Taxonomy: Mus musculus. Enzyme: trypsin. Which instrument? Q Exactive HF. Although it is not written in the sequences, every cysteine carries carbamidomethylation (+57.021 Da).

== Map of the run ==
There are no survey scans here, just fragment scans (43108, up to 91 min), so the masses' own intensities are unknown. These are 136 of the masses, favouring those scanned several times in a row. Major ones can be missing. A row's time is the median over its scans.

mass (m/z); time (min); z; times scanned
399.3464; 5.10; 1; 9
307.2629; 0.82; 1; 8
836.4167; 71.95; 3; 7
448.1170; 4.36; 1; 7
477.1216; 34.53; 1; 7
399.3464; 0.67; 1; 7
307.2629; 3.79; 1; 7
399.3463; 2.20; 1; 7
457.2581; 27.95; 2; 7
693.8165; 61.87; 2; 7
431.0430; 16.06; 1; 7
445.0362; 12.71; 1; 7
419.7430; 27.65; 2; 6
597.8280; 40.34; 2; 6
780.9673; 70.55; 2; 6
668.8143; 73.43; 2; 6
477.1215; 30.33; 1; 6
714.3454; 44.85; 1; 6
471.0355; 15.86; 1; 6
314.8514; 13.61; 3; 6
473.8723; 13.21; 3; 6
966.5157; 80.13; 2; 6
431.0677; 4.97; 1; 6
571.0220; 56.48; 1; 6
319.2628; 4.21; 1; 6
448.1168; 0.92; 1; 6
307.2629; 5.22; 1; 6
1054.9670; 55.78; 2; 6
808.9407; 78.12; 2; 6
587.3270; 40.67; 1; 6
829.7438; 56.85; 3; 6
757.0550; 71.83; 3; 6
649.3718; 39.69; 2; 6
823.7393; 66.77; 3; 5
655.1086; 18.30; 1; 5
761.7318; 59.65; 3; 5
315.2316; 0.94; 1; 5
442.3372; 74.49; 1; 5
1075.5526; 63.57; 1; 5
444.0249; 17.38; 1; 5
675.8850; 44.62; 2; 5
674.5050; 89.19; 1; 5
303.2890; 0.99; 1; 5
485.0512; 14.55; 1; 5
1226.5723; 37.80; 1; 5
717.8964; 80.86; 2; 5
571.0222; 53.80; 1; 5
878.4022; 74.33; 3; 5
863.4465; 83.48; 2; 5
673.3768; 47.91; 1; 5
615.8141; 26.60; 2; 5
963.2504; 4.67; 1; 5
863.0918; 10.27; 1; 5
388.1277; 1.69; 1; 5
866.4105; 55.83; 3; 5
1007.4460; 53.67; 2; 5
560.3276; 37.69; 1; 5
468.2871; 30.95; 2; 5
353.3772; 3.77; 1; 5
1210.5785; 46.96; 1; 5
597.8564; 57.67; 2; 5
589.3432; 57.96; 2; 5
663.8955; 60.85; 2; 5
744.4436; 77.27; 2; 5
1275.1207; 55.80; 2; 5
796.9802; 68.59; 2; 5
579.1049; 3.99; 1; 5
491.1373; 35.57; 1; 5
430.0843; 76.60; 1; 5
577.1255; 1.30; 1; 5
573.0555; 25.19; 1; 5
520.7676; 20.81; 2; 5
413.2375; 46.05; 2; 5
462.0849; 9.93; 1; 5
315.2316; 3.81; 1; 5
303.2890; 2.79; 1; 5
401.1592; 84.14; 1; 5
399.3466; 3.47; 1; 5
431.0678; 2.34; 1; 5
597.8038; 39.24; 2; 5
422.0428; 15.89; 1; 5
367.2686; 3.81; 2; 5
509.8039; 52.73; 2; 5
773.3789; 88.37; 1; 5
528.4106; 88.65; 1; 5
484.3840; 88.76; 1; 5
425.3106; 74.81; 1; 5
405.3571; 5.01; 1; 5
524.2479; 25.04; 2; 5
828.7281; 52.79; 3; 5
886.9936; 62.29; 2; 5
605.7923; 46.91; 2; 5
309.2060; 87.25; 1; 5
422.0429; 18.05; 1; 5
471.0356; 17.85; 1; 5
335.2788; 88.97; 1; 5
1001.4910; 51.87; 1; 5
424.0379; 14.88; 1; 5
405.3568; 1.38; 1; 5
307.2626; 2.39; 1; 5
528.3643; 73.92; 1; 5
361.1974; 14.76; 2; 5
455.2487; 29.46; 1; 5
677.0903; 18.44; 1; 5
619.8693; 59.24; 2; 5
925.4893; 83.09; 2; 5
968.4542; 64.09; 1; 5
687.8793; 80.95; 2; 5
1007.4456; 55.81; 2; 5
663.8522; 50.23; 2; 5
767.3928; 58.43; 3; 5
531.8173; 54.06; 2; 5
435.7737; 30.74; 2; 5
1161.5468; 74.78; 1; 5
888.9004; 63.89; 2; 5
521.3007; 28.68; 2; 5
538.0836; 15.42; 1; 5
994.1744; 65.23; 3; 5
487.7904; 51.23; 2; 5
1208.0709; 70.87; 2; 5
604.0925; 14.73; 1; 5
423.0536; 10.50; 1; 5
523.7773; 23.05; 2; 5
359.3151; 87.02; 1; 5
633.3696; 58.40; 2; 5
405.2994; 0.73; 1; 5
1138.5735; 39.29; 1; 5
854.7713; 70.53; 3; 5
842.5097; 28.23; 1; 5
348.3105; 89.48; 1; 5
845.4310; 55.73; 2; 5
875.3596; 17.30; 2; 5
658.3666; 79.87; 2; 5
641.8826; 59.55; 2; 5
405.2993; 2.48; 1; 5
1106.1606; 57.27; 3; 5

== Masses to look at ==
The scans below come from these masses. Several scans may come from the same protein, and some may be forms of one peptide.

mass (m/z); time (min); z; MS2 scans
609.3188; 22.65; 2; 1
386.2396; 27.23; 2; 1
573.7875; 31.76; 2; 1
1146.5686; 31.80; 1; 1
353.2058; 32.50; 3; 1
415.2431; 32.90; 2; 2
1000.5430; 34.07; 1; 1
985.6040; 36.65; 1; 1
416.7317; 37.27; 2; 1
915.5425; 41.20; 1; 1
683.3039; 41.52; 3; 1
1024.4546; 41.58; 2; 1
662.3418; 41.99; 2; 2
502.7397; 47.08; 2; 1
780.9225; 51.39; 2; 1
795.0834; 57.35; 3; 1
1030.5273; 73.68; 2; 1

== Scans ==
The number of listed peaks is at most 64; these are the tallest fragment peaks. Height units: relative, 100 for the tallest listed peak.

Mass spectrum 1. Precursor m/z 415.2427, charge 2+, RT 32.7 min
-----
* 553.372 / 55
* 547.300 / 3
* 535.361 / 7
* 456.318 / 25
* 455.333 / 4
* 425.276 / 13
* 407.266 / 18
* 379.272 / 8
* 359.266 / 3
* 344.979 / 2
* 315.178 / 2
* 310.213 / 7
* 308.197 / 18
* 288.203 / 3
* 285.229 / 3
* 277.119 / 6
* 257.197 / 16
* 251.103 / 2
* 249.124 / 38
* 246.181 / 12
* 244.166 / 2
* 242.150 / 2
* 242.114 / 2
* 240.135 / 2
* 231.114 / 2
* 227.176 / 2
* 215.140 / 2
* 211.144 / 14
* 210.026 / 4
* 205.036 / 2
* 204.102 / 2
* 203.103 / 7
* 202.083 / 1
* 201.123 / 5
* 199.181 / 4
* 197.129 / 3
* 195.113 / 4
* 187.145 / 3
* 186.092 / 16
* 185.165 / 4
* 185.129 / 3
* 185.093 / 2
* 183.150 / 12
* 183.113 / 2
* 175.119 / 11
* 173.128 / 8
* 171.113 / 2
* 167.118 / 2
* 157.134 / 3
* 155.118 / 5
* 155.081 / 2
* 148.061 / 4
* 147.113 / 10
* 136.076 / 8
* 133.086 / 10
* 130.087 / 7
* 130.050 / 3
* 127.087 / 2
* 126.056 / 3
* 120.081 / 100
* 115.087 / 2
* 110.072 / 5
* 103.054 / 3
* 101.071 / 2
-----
Best hit: FEPPIVK 95%
Assigned peaks:
y1+: 147.113
y2+: 246.181
y3+: 359.266
y4+: 456.318
y5+: 553.372
b2+: 277.119
y1-NH3+: 130.087
a2+: 249.124
internal-PP-CO: 167.118
internal-PI-CO: 183.150
internal-PP: 195.113
internal-PI: 211.144
internal-PPI: 308.197
internal-PIV: 310.213
internal-PPIV: 407.266
F immonium: 120.081

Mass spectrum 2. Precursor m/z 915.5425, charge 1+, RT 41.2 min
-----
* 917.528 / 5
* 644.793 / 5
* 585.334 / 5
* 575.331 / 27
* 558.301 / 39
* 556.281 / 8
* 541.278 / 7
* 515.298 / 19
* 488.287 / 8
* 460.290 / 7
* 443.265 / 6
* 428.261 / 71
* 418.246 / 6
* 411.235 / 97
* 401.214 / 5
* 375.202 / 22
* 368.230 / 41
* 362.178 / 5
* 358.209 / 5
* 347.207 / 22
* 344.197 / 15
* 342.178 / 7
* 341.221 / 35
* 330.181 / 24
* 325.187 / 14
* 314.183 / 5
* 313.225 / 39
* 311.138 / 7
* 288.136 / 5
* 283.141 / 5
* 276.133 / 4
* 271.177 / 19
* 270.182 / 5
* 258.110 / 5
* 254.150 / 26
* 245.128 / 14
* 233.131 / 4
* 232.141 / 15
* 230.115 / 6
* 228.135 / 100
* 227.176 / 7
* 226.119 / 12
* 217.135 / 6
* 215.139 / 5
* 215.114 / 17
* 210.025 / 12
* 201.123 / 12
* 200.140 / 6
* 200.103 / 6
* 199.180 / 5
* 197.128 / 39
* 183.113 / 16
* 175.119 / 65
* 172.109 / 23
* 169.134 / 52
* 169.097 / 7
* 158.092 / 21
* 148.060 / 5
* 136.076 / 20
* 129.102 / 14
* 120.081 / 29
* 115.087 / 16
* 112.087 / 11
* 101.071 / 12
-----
Best hit: AGVIFPVGR 99%
Assigned peaks:
y1+: 175.119
y2+: 232.141
y4+: 428.261
y5+: 575.331
b3+: 228.135
b4+: 341.221
b5+: 488.287
b6+: 585.334
y4-NH3+: 411.235
y5-NH3+: 558.301
a2+: 101.071
a3+: 200.140
a4+: 313.225
a5+: 460.290
internal-PV-CO: 169.134
internal-PV: 197.128
internal-FP-CO: 217.135
internal-FP: 245.128
internal-PVG: 254.150
internal-GVI: 270.182
internal-FPV: 344.197
R-NH3 immonium: 112.087
F immonium: 120.081

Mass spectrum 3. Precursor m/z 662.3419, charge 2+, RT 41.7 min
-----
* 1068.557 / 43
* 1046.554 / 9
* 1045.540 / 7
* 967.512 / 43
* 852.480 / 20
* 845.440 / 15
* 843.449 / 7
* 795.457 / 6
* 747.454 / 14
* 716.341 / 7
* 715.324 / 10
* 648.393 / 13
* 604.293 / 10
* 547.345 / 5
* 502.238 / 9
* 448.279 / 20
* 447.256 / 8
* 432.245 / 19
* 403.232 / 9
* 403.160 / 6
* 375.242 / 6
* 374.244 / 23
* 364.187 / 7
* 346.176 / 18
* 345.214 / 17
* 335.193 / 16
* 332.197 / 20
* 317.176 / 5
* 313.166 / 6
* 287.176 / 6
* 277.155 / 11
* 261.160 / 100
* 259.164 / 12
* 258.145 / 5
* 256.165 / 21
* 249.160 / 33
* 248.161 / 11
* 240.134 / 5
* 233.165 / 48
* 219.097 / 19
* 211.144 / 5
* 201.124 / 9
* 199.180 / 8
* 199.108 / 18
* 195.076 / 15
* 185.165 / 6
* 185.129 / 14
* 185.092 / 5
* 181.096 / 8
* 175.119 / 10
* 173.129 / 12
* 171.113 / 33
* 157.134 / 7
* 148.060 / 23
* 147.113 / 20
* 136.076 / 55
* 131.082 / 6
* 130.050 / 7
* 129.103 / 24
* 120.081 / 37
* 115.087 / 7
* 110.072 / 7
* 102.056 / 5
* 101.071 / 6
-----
Best hit: GTPTDGFTVLSTK 99%
Assigned peaks:
y1+: 147.113
y2+: 248.161
y3+: 335.193
y4+: 448.279
y5+: 547.345
y6+: 648.393
y7+: 795.457
y8+: 852.480
y9+: 967.512
y10+: 1068.557
y1-H2O+: 129.103
a2+: 131.082
F immonium: 120.081

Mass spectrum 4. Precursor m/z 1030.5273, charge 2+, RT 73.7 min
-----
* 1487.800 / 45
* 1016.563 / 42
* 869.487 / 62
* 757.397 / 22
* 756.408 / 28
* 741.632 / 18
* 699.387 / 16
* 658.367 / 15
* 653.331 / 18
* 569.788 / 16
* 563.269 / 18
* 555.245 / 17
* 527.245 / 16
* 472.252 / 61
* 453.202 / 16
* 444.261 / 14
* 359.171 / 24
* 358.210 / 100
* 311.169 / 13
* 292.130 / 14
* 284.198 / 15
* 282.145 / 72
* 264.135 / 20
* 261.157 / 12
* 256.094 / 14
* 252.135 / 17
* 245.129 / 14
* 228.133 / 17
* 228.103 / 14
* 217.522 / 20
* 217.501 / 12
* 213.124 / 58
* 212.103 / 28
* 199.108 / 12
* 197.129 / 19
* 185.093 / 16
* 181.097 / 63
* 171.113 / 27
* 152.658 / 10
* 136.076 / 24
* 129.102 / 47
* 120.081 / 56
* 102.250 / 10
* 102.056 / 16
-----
Best hit: GSEPTTPFNLFIGNLNPNK 90%
Assigned peaks:
y2+: 261.157
y3+: 358.210
y4+: 472.252
y6+: 699.387
y7+: 756.408
y8+: 869.487
y9+: 1016.563
y13+: 1487.800
y1-H2O+: 129.102
b3-H2O+: 256.094
b6-H2O+: 555.245
internal-PFN: 359.171
E immonium: 102.056
F immonium: 120.081

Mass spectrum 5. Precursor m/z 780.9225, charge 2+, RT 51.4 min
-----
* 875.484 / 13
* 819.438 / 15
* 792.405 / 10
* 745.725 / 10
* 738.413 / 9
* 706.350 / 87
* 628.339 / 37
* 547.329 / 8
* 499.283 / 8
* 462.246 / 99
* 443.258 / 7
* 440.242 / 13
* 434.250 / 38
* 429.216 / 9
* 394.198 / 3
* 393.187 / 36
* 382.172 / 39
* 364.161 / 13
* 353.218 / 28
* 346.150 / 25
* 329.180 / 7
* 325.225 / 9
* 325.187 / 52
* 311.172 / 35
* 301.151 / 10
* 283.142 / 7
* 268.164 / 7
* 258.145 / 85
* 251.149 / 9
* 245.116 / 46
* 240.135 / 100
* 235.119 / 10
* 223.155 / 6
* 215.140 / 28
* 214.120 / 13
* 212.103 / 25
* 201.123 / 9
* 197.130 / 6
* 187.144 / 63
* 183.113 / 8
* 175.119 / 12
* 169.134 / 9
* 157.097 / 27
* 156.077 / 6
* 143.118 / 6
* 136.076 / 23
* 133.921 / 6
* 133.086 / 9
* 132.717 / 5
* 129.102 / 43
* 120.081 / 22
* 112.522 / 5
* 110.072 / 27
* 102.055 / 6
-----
Best hit: GVTIASGGVLPNIHPE 90%
Assigned peaks:
y2+: 245.116
y3+: 382.172
y6+: 706.350
y7+: 819.438
b2+: 157.097
b3+: 258.145
y3-H2O+: 364.161
b3-H2O+: 240.135
b4-H2O+: 353.218
a2+: 129.102
internal-VT-H2O: 183.113
internal-TI-CO: 187.144
internal-TI-H2O: 197.130
internal-VT: 201.123
internal-PN: 212.103
internal-GGV: 214.120
internal-TI: 215.140
internal-IH-CO: 223.155
internal-HP: 235.119
internal-IH: 251.149
internal-SGGV: 301.151
internal-LPN: 325.187
internal-IASG: 329.180
internal-PNIH: 462.246
E immonium: 102.055
H immonium: 110.072

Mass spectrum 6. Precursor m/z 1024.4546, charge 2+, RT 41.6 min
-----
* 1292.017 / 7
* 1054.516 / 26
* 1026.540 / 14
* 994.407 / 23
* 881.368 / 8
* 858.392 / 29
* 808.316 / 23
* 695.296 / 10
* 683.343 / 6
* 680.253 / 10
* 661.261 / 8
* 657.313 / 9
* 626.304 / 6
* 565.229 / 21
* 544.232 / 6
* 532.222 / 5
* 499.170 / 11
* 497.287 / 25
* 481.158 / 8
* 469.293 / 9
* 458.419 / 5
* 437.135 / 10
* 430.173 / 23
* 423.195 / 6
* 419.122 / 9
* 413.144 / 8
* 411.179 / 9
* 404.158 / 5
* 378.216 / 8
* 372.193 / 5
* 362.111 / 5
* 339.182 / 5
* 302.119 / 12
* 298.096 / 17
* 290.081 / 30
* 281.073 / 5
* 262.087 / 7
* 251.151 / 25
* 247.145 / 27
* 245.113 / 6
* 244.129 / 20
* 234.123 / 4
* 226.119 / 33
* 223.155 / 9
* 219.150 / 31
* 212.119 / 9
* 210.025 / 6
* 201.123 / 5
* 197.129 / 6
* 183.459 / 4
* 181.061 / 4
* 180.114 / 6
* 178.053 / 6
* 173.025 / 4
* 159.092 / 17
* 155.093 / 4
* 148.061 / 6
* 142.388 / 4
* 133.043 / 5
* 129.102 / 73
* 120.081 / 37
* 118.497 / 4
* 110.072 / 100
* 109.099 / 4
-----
Best hit: FVIHCNSPVWGADKCEE 99%
Assigned peaks:
y1+: 148.061
y3+: 437.135
y4+: 565.229
y5+: 680.253
y7+: 808.316
b2+: 247.145
b4+: 497.287
b5+: 657.313
b7+: 858.392
b9+: 1054.516
y3-H2O+: 419.122
a2+: 219.150
a4+: 469.293
internal-PV: 197.129
internal-IH-CO: 223.155
internal-DK: 244.129
internal-IH: 251.151
internal-CE-CO: 262.087
internal-CE: 290.081
internal-HC: 298.096
internal-CNS: 362.111
internal-DKC: 404.158
internal-IHC: 411.179
internal-WGAD: 430.173
internal-HCNS: 499.170
H immonium: 110.072
F immonium: 120.081
C(cam) immonium: 133.043
W immonium: 159.092

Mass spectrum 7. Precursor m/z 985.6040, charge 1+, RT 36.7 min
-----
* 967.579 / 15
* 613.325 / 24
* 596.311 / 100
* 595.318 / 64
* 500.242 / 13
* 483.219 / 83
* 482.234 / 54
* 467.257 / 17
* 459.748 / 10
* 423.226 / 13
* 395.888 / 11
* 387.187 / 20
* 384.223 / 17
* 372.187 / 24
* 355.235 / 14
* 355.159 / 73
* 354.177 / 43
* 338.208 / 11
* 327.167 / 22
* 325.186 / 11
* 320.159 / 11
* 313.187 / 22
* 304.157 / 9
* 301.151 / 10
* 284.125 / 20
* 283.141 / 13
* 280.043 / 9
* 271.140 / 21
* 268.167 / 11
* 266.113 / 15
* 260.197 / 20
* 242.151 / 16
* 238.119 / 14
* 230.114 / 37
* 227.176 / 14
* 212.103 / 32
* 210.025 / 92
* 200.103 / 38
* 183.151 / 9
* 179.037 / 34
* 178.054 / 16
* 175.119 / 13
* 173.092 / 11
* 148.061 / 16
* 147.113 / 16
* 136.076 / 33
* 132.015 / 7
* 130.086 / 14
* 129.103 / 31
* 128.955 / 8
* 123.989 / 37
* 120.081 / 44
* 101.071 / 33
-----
Best hit: QTAAQLILK 99%
Assigned peaks:
y1+: 147.113
y2+: 260.197
b2+: 230.114
b3+: 301.151
b4+: 372.187
b5+: 500.242
b6+: 613.325
y1-H2O+: 129.103
b4-H2O+: 354.177
b4-NH3+: 355.159
b5-H2O+: 482.234
b5-NH3+: 483.219
b6-H2O+: 595.318
a1+: 101.071
internal-TA: 173.092
internal-AQ: 200.103
internal-LI: 227.176
internal-QL: 242.151
internal-AAQ: 271.140
internal-AQL: 313.187
internal-QLI: 355.235
internal-AAQL: 384.223

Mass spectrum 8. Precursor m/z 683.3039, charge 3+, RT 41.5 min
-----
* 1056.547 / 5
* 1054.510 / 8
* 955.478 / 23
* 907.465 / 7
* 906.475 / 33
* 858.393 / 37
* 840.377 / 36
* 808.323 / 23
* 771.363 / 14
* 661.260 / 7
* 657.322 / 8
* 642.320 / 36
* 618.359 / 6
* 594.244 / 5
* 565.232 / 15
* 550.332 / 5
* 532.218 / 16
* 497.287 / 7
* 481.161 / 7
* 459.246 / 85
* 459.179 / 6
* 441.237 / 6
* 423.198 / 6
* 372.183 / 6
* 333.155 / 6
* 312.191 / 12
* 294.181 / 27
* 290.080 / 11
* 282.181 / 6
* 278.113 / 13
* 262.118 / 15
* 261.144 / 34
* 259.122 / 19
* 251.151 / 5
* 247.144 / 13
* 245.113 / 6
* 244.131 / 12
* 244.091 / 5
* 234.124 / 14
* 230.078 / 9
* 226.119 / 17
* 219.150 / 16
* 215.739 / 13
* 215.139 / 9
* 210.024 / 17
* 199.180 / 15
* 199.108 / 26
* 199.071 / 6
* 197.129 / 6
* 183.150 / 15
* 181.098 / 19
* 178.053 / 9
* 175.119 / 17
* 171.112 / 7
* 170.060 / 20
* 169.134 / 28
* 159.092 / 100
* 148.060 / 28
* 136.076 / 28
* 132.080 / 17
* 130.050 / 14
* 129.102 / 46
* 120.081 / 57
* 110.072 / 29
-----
The same neutral mass as scan 6, at another charge and at about the same time. Recurring here: that scan's b2+, b4+, b5+, b7+, b9+, y1+, y4+ and y7+.
Best hit: FVIHCNSPVWGADKCEE 99%
Assigned peaks:
y1+: 148.060
y4+: 565.232
y7+: 808.323
b2+: 247.144
b4+: 497.287
b5+: 657.322
b6+: 771.363
b7+: 858.393
b9+: 1054.510
y1-H2O+: 130.050
b7-H2O+: 840.377
a2+: 219.150
internal-GAD: 244.091
H immonium: 110.072
F immonium: 120.081
W immonium: 159.092

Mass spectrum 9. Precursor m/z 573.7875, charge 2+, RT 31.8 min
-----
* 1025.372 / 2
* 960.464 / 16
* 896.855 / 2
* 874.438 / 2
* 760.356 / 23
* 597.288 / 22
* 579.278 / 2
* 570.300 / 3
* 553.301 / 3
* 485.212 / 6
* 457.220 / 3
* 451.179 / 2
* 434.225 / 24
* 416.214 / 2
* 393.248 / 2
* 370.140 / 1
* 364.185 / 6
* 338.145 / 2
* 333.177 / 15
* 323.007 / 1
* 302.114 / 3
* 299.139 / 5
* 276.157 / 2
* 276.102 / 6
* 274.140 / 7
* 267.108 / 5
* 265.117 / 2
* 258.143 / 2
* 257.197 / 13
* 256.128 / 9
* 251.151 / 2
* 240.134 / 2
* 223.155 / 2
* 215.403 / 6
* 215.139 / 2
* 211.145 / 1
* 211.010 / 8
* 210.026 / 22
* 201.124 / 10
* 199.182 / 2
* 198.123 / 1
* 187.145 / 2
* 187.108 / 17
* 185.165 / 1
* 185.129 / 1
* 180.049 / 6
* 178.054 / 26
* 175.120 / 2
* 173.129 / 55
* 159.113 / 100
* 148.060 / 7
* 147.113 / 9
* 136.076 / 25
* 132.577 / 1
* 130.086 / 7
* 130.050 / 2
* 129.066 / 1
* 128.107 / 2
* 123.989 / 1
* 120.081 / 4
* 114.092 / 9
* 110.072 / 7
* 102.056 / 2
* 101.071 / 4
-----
Best hit: SVSLYYTGEK 99%
Assigned peaks:
y1+: 147.113
y2+: 276.157
y3+: 333.177
y4+: 434.225
y5+: 597.288
y6+: 760.356
y8+: 960.464
b2+: 187.108
b3+: 274.140
y1-NH3+: 130.086
y2-H2O+: 258.143
y4-H2O+: 416.214
y5-H2O+: 579.278
b3-H2O+: 256.128
a2+: 159.113
internal-SL-CO: 173.129
internal-SL: 201.124
internal-YT: 265.117
internal-SLY: 364.185
E immonium: 102.056
Y immonium: 136.076

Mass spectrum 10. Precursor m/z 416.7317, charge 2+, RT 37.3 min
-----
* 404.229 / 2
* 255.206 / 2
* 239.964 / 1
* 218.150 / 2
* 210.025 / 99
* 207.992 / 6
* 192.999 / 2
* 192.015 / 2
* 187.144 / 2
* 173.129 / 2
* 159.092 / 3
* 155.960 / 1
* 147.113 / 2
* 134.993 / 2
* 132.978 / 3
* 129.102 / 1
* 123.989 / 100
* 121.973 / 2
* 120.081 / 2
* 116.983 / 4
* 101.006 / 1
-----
Best hit: VTLDWAK 40%
Assigned peaks:
y1+: 147.113
y2+: 218.150
y3+: 404.229
y1-H2O+: 129.102
a2+: 173.129
W immonium: 159.092

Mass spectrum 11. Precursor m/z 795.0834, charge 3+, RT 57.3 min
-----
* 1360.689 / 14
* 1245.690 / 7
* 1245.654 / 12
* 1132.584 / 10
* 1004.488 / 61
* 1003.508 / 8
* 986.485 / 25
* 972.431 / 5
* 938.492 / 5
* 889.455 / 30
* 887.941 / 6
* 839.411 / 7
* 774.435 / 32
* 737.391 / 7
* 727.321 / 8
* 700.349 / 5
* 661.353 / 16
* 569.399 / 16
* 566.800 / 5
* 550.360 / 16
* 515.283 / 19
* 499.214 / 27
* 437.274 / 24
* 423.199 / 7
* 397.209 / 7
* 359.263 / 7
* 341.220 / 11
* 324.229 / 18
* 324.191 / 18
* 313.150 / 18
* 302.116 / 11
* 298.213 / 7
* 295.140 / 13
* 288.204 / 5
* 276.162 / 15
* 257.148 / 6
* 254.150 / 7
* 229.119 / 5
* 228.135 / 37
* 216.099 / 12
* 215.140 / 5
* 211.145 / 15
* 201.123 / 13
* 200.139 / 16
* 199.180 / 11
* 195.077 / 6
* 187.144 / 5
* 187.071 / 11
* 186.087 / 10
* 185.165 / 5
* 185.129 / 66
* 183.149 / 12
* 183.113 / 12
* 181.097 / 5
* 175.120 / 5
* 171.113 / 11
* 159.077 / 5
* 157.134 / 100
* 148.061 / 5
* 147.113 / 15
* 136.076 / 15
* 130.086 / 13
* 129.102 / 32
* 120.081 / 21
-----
Best hit: AIINPTNADIDLKDDLGNTLEK 99%
Assigned peaks:
y1+: 147.113
y6+: 661.353
y7+: 774.435
y8+: 889.455
y9+: 1004.488
y10+: 1132.584
y10++: 566.800
y11+: 1245.654
y12+: 1360.689
y13++: 737.391
y18++: 986.485
b2+: 185.129
b3+: 298.213
y1-H2O+: 129.102
y1-NH3+: 130.086
a2+: 157.134
internal-AD-CO: 159.077
internal-LG: 171.113
internal-NA: 186.087
internal-AD: 187.071
internal-TL-CO: 187.144
internal-IN-CO: 200.139
internal-DI-CO: 201.123
internal-TL: 215.140
internal-TN: 216.099
internal-IN: 228.135
internal-DI: 229.119
internal-NPT-H2O: 295.140
internal-NPT: 313.150
internal-IIN: 341.220
internal-PTNAD: 499.214

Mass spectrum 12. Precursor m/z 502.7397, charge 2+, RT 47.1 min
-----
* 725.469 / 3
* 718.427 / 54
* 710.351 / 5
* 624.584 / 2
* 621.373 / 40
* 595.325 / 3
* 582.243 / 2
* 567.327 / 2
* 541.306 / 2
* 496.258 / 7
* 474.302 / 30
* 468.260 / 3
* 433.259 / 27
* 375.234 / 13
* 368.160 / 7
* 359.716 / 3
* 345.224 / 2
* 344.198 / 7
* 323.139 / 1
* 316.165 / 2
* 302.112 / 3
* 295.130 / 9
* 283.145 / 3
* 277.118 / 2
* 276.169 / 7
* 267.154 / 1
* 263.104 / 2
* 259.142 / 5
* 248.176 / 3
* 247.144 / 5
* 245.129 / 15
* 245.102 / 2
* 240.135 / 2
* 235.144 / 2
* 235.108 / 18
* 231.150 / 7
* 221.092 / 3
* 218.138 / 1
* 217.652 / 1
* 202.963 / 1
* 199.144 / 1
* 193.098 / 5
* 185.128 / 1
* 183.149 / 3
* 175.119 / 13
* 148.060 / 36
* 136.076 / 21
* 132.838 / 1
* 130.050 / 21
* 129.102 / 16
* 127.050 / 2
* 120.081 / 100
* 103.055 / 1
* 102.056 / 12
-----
Best hit: KFGYVDFE 98%
Assigned peaks:
y1+: 148.060
y2+: 295.130
b2+: 276.169
b4+: 496.258
b5+: 595.325
b6+: 710.351
y1-H2O+: 130.050
y2-H2O+: 277.118
b2-NH3+: 259.142
b3-NH3+: 316.165
a2+: 248.176
a4+: 468.260
a5+: 567.327
internal-GY-CO: 193.098
internal-GY: 221.092
internal-DF-CO: 235.108
internal-DF: 263.104
internal-FGY: 368.160
E immonium: 102.056
F immonium: 120.081
Y immonium: 136.076

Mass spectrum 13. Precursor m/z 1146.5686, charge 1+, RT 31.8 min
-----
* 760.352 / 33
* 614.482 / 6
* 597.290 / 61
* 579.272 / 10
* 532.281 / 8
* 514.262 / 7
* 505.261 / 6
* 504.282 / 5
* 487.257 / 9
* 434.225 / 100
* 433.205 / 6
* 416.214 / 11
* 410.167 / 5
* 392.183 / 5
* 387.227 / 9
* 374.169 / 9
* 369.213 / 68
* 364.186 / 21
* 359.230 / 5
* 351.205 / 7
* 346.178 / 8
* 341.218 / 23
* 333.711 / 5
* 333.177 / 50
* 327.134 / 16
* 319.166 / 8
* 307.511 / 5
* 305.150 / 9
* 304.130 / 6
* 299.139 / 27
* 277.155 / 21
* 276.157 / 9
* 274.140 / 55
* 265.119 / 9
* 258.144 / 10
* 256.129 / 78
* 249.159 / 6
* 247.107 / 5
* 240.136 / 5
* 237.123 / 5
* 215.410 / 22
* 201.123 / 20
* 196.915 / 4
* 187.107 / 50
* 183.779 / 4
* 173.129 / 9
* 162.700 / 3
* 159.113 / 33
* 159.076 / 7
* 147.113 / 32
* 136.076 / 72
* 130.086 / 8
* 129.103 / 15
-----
Same neutral mass as scan 9, in a different charge state and at about the same time. The peaks in common include that scan's b2+, b3+, y1+, y2+, y3+, y4+, y5+ and y6+.
Best hit: SVSLYYTGEK 99%
Assigned peaks:
y1+: 147.113
y2+: 276.157
y3+: 333.177
y4+: 434.225
y5+: 597.290
y6+: 760.352
b2+: 187.107
b3+: 274.140
b4+: 387.227
y1-H2O+: 129.103
y2-H2O+: 258.144
y4-H2O+: 416.214
y5-H2O+: 579.272
b5-H2O+: 532.281
a2+: 159.113
a4+: 359.230
internal-TG: 159.076
internal-SL-CO: 173.129
internal-SL: 201.123
internal-YT-CO: 237.123
internal-YT-H2O: 247.107
internal-LY-CO: 249.159
internal-YT: 265.119
internal-LY: 277.155
internal-YY-CO: 299.139
internal-YY: 327.134
internal-SLY-H2O: 346.178
internal-SLY: 364.186
Y immonium: 136.076

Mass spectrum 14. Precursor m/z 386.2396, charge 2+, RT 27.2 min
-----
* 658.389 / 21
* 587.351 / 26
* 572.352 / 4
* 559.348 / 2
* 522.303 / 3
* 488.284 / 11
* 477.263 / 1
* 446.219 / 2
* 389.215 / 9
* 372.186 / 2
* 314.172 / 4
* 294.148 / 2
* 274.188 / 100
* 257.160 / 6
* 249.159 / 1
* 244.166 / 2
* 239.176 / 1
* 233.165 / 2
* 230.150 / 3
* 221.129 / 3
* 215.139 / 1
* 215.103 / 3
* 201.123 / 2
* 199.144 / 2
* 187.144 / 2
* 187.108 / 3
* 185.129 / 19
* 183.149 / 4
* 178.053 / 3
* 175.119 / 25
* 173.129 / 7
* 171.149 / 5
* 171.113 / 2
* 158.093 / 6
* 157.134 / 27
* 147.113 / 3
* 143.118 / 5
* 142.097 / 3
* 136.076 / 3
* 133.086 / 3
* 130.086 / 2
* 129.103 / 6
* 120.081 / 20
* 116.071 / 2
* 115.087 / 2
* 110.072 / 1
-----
Best hit: LAVVDVR 99%
Assigned peaks:
y1+: 175.119
y2+: 274.188
y3+: 389.215
y4+: 488.284
y5+: 587.351
y6+: 658.389
b2+: 185.129
y1-NH3+: 158.093
y2-NH3+: 257.160
y3-NH3+: 372.186
a2+: 157.134
internal-AV-CO: 143.118
internal-AV: 171.113
internal-VV-CO: 171.149
internal-VD-CO: 187.108
internal-VV: 199.144
internal-VD: 215.103
internal-VVD: 314.172

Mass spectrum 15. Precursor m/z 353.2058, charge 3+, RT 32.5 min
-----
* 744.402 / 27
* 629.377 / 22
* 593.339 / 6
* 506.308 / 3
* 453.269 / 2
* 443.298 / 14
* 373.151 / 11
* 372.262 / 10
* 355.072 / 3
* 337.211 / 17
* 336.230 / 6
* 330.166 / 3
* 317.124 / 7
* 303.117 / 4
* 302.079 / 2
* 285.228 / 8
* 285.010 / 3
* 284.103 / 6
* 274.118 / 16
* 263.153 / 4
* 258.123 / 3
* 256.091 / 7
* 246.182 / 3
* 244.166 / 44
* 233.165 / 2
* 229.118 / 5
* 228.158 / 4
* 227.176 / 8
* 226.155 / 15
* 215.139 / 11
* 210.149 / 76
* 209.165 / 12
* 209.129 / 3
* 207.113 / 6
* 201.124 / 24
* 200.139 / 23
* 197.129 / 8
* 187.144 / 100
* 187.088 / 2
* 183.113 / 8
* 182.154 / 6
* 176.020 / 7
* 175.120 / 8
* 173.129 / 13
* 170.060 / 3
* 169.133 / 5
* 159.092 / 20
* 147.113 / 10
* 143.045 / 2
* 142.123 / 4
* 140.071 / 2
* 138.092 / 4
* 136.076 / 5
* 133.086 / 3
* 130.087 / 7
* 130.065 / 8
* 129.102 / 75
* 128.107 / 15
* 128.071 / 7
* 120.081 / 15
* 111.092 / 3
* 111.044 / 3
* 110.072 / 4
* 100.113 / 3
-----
Best hit: VTLDWAKPK 99%
Assigned peaks:
y1+: 147.113
y2+: 244.166
y3+: 372.262
y4+: 443.298
y5+: 629.377
y6+: 744.402
b2+: 201.124
y1-H2O+: 129.102
y1-NH3+: 130.087
y2-H2O+: 226.155
b2-H2O+: 183.113
a2+: 173.129
internal-TLD: 330.166
internal-DWA: 373.151
W immonium: 159.092

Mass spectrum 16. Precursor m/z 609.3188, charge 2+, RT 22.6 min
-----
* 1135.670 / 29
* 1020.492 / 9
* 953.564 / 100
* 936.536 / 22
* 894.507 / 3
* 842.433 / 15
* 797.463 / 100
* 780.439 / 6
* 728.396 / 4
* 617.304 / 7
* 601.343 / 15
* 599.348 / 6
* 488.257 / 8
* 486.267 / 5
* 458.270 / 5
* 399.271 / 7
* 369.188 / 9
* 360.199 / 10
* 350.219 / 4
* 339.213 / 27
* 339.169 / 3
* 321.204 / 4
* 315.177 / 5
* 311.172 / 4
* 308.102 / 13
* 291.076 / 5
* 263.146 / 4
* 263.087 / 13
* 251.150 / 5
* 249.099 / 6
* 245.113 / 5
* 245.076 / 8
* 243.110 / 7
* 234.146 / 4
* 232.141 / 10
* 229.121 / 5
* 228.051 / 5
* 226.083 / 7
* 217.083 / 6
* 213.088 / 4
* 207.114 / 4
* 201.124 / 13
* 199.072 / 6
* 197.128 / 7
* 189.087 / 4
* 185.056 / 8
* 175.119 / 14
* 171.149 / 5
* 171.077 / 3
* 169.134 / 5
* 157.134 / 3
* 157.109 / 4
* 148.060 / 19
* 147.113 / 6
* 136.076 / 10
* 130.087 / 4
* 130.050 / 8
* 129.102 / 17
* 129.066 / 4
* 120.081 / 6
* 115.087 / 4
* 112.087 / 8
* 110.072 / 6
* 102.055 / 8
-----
Best hit: unknown

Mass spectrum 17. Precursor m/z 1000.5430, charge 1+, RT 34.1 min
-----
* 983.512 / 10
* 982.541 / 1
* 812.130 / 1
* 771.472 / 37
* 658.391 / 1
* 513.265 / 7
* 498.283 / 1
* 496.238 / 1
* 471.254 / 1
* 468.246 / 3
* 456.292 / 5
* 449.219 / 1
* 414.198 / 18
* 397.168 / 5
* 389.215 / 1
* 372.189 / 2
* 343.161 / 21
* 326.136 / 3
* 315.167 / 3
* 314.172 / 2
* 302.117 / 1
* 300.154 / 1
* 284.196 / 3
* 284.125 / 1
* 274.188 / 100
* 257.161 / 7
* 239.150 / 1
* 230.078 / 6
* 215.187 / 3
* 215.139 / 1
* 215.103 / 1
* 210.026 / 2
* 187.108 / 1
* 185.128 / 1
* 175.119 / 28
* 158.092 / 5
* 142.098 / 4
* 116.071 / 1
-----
Relative to scan 14, the neutral mass is about 229.07 Da heavier. Recurring here: scan 14's y1+, y2+, y3+ and y6+. Shifted by that mass: that scan's b2+ to 414.198 (b4+ here).
Best hit: NDLAVVDVR 99%
Assigned peaks:
y1+: 175.119
y2+: 274.188
y3+: 389.215
y6+: 658.391
y7+: 771.472
b2+: 230.078
b3+: 343.161
b4+: 414.198
b5+: 513.265
y4-NH3+: 471.254
b4-NH3+: 397.168
b5-NH3+: 496.238
a3+: 315.167
p-H2O+: 982.541
p-NH3+: 983.512
internal-LA: 185.128
internal-VD-CO: 187.108
internal-VD: 215.103
internal-LAV: 284.196
internal-DLA: 300.154
internal-VVD: 314.172

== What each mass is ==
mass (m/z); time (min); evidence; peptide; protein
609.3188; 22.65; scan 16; unlabelled; -
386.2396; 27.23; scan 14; LAVVDVR; Ncl
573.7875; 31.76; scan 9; SVSLYYTGEK; Ncl
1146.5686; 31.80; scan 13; SVSLYYTGEK; Ncl
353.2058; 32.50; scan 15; VTLDWAKPK; Ncl
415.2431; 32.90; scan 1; FEPPIVK; Ncl
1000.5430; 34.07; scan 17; NDLAVVDVR; Ncl
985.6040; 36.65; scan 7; QTAAQLILK; Macroh2a1 (or a close relative)
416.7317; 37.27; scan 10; VTLDWAK (only a guess); Ncl, if the peptide is right
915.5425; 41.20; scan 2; AGVIFPVGR; Macroh2a1 (or a close relative)
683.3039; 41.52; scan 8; FVIHCNSPVWGADKCEE; Macroh2a1 (or a close relative)
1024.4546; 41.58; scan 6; FVIHCNSPVWGADKCEE; Macroh2a1 (or a close relative)
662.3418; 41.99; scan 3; GTPTDGFTVLSTK; Macroh2a1 (or a close relative)
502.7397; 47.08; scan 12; KFGYVDFE; Ncl
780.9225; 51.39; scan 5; GVTIASGGVLPNIHPE; Macroh2a1 (or a close relative)
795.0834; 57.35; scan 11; AIINPTNADIDLKDDLGNTLEK; Macroh2a1
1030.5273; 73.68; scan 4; GSEPTTPFNLFIGNLNPNK; Ncl

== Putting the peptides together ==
- Scans 1, 4, 9, 12, 13, 14, 15 and 17: 7 peptides of Nucleolin (Ncl, P09405). These scans cover residues 169-175, 302-320, 336-344, 350-357, 460-469 and 637-645 of its 707 residues. Scan 10 may belong here too.
- Scans 2, 3, 5, 6, 7, 8 and 11: 6 peptides of Isoform 2 of Core histone macro-H2A.1 (Macroh2a1, Q9QZQ8-1). These scans cover residues 19-27, 97-112, 177-189, 214-235, 272-288 and 324-332 of its 372 residues. 5 of the peptides could also come from a close relative.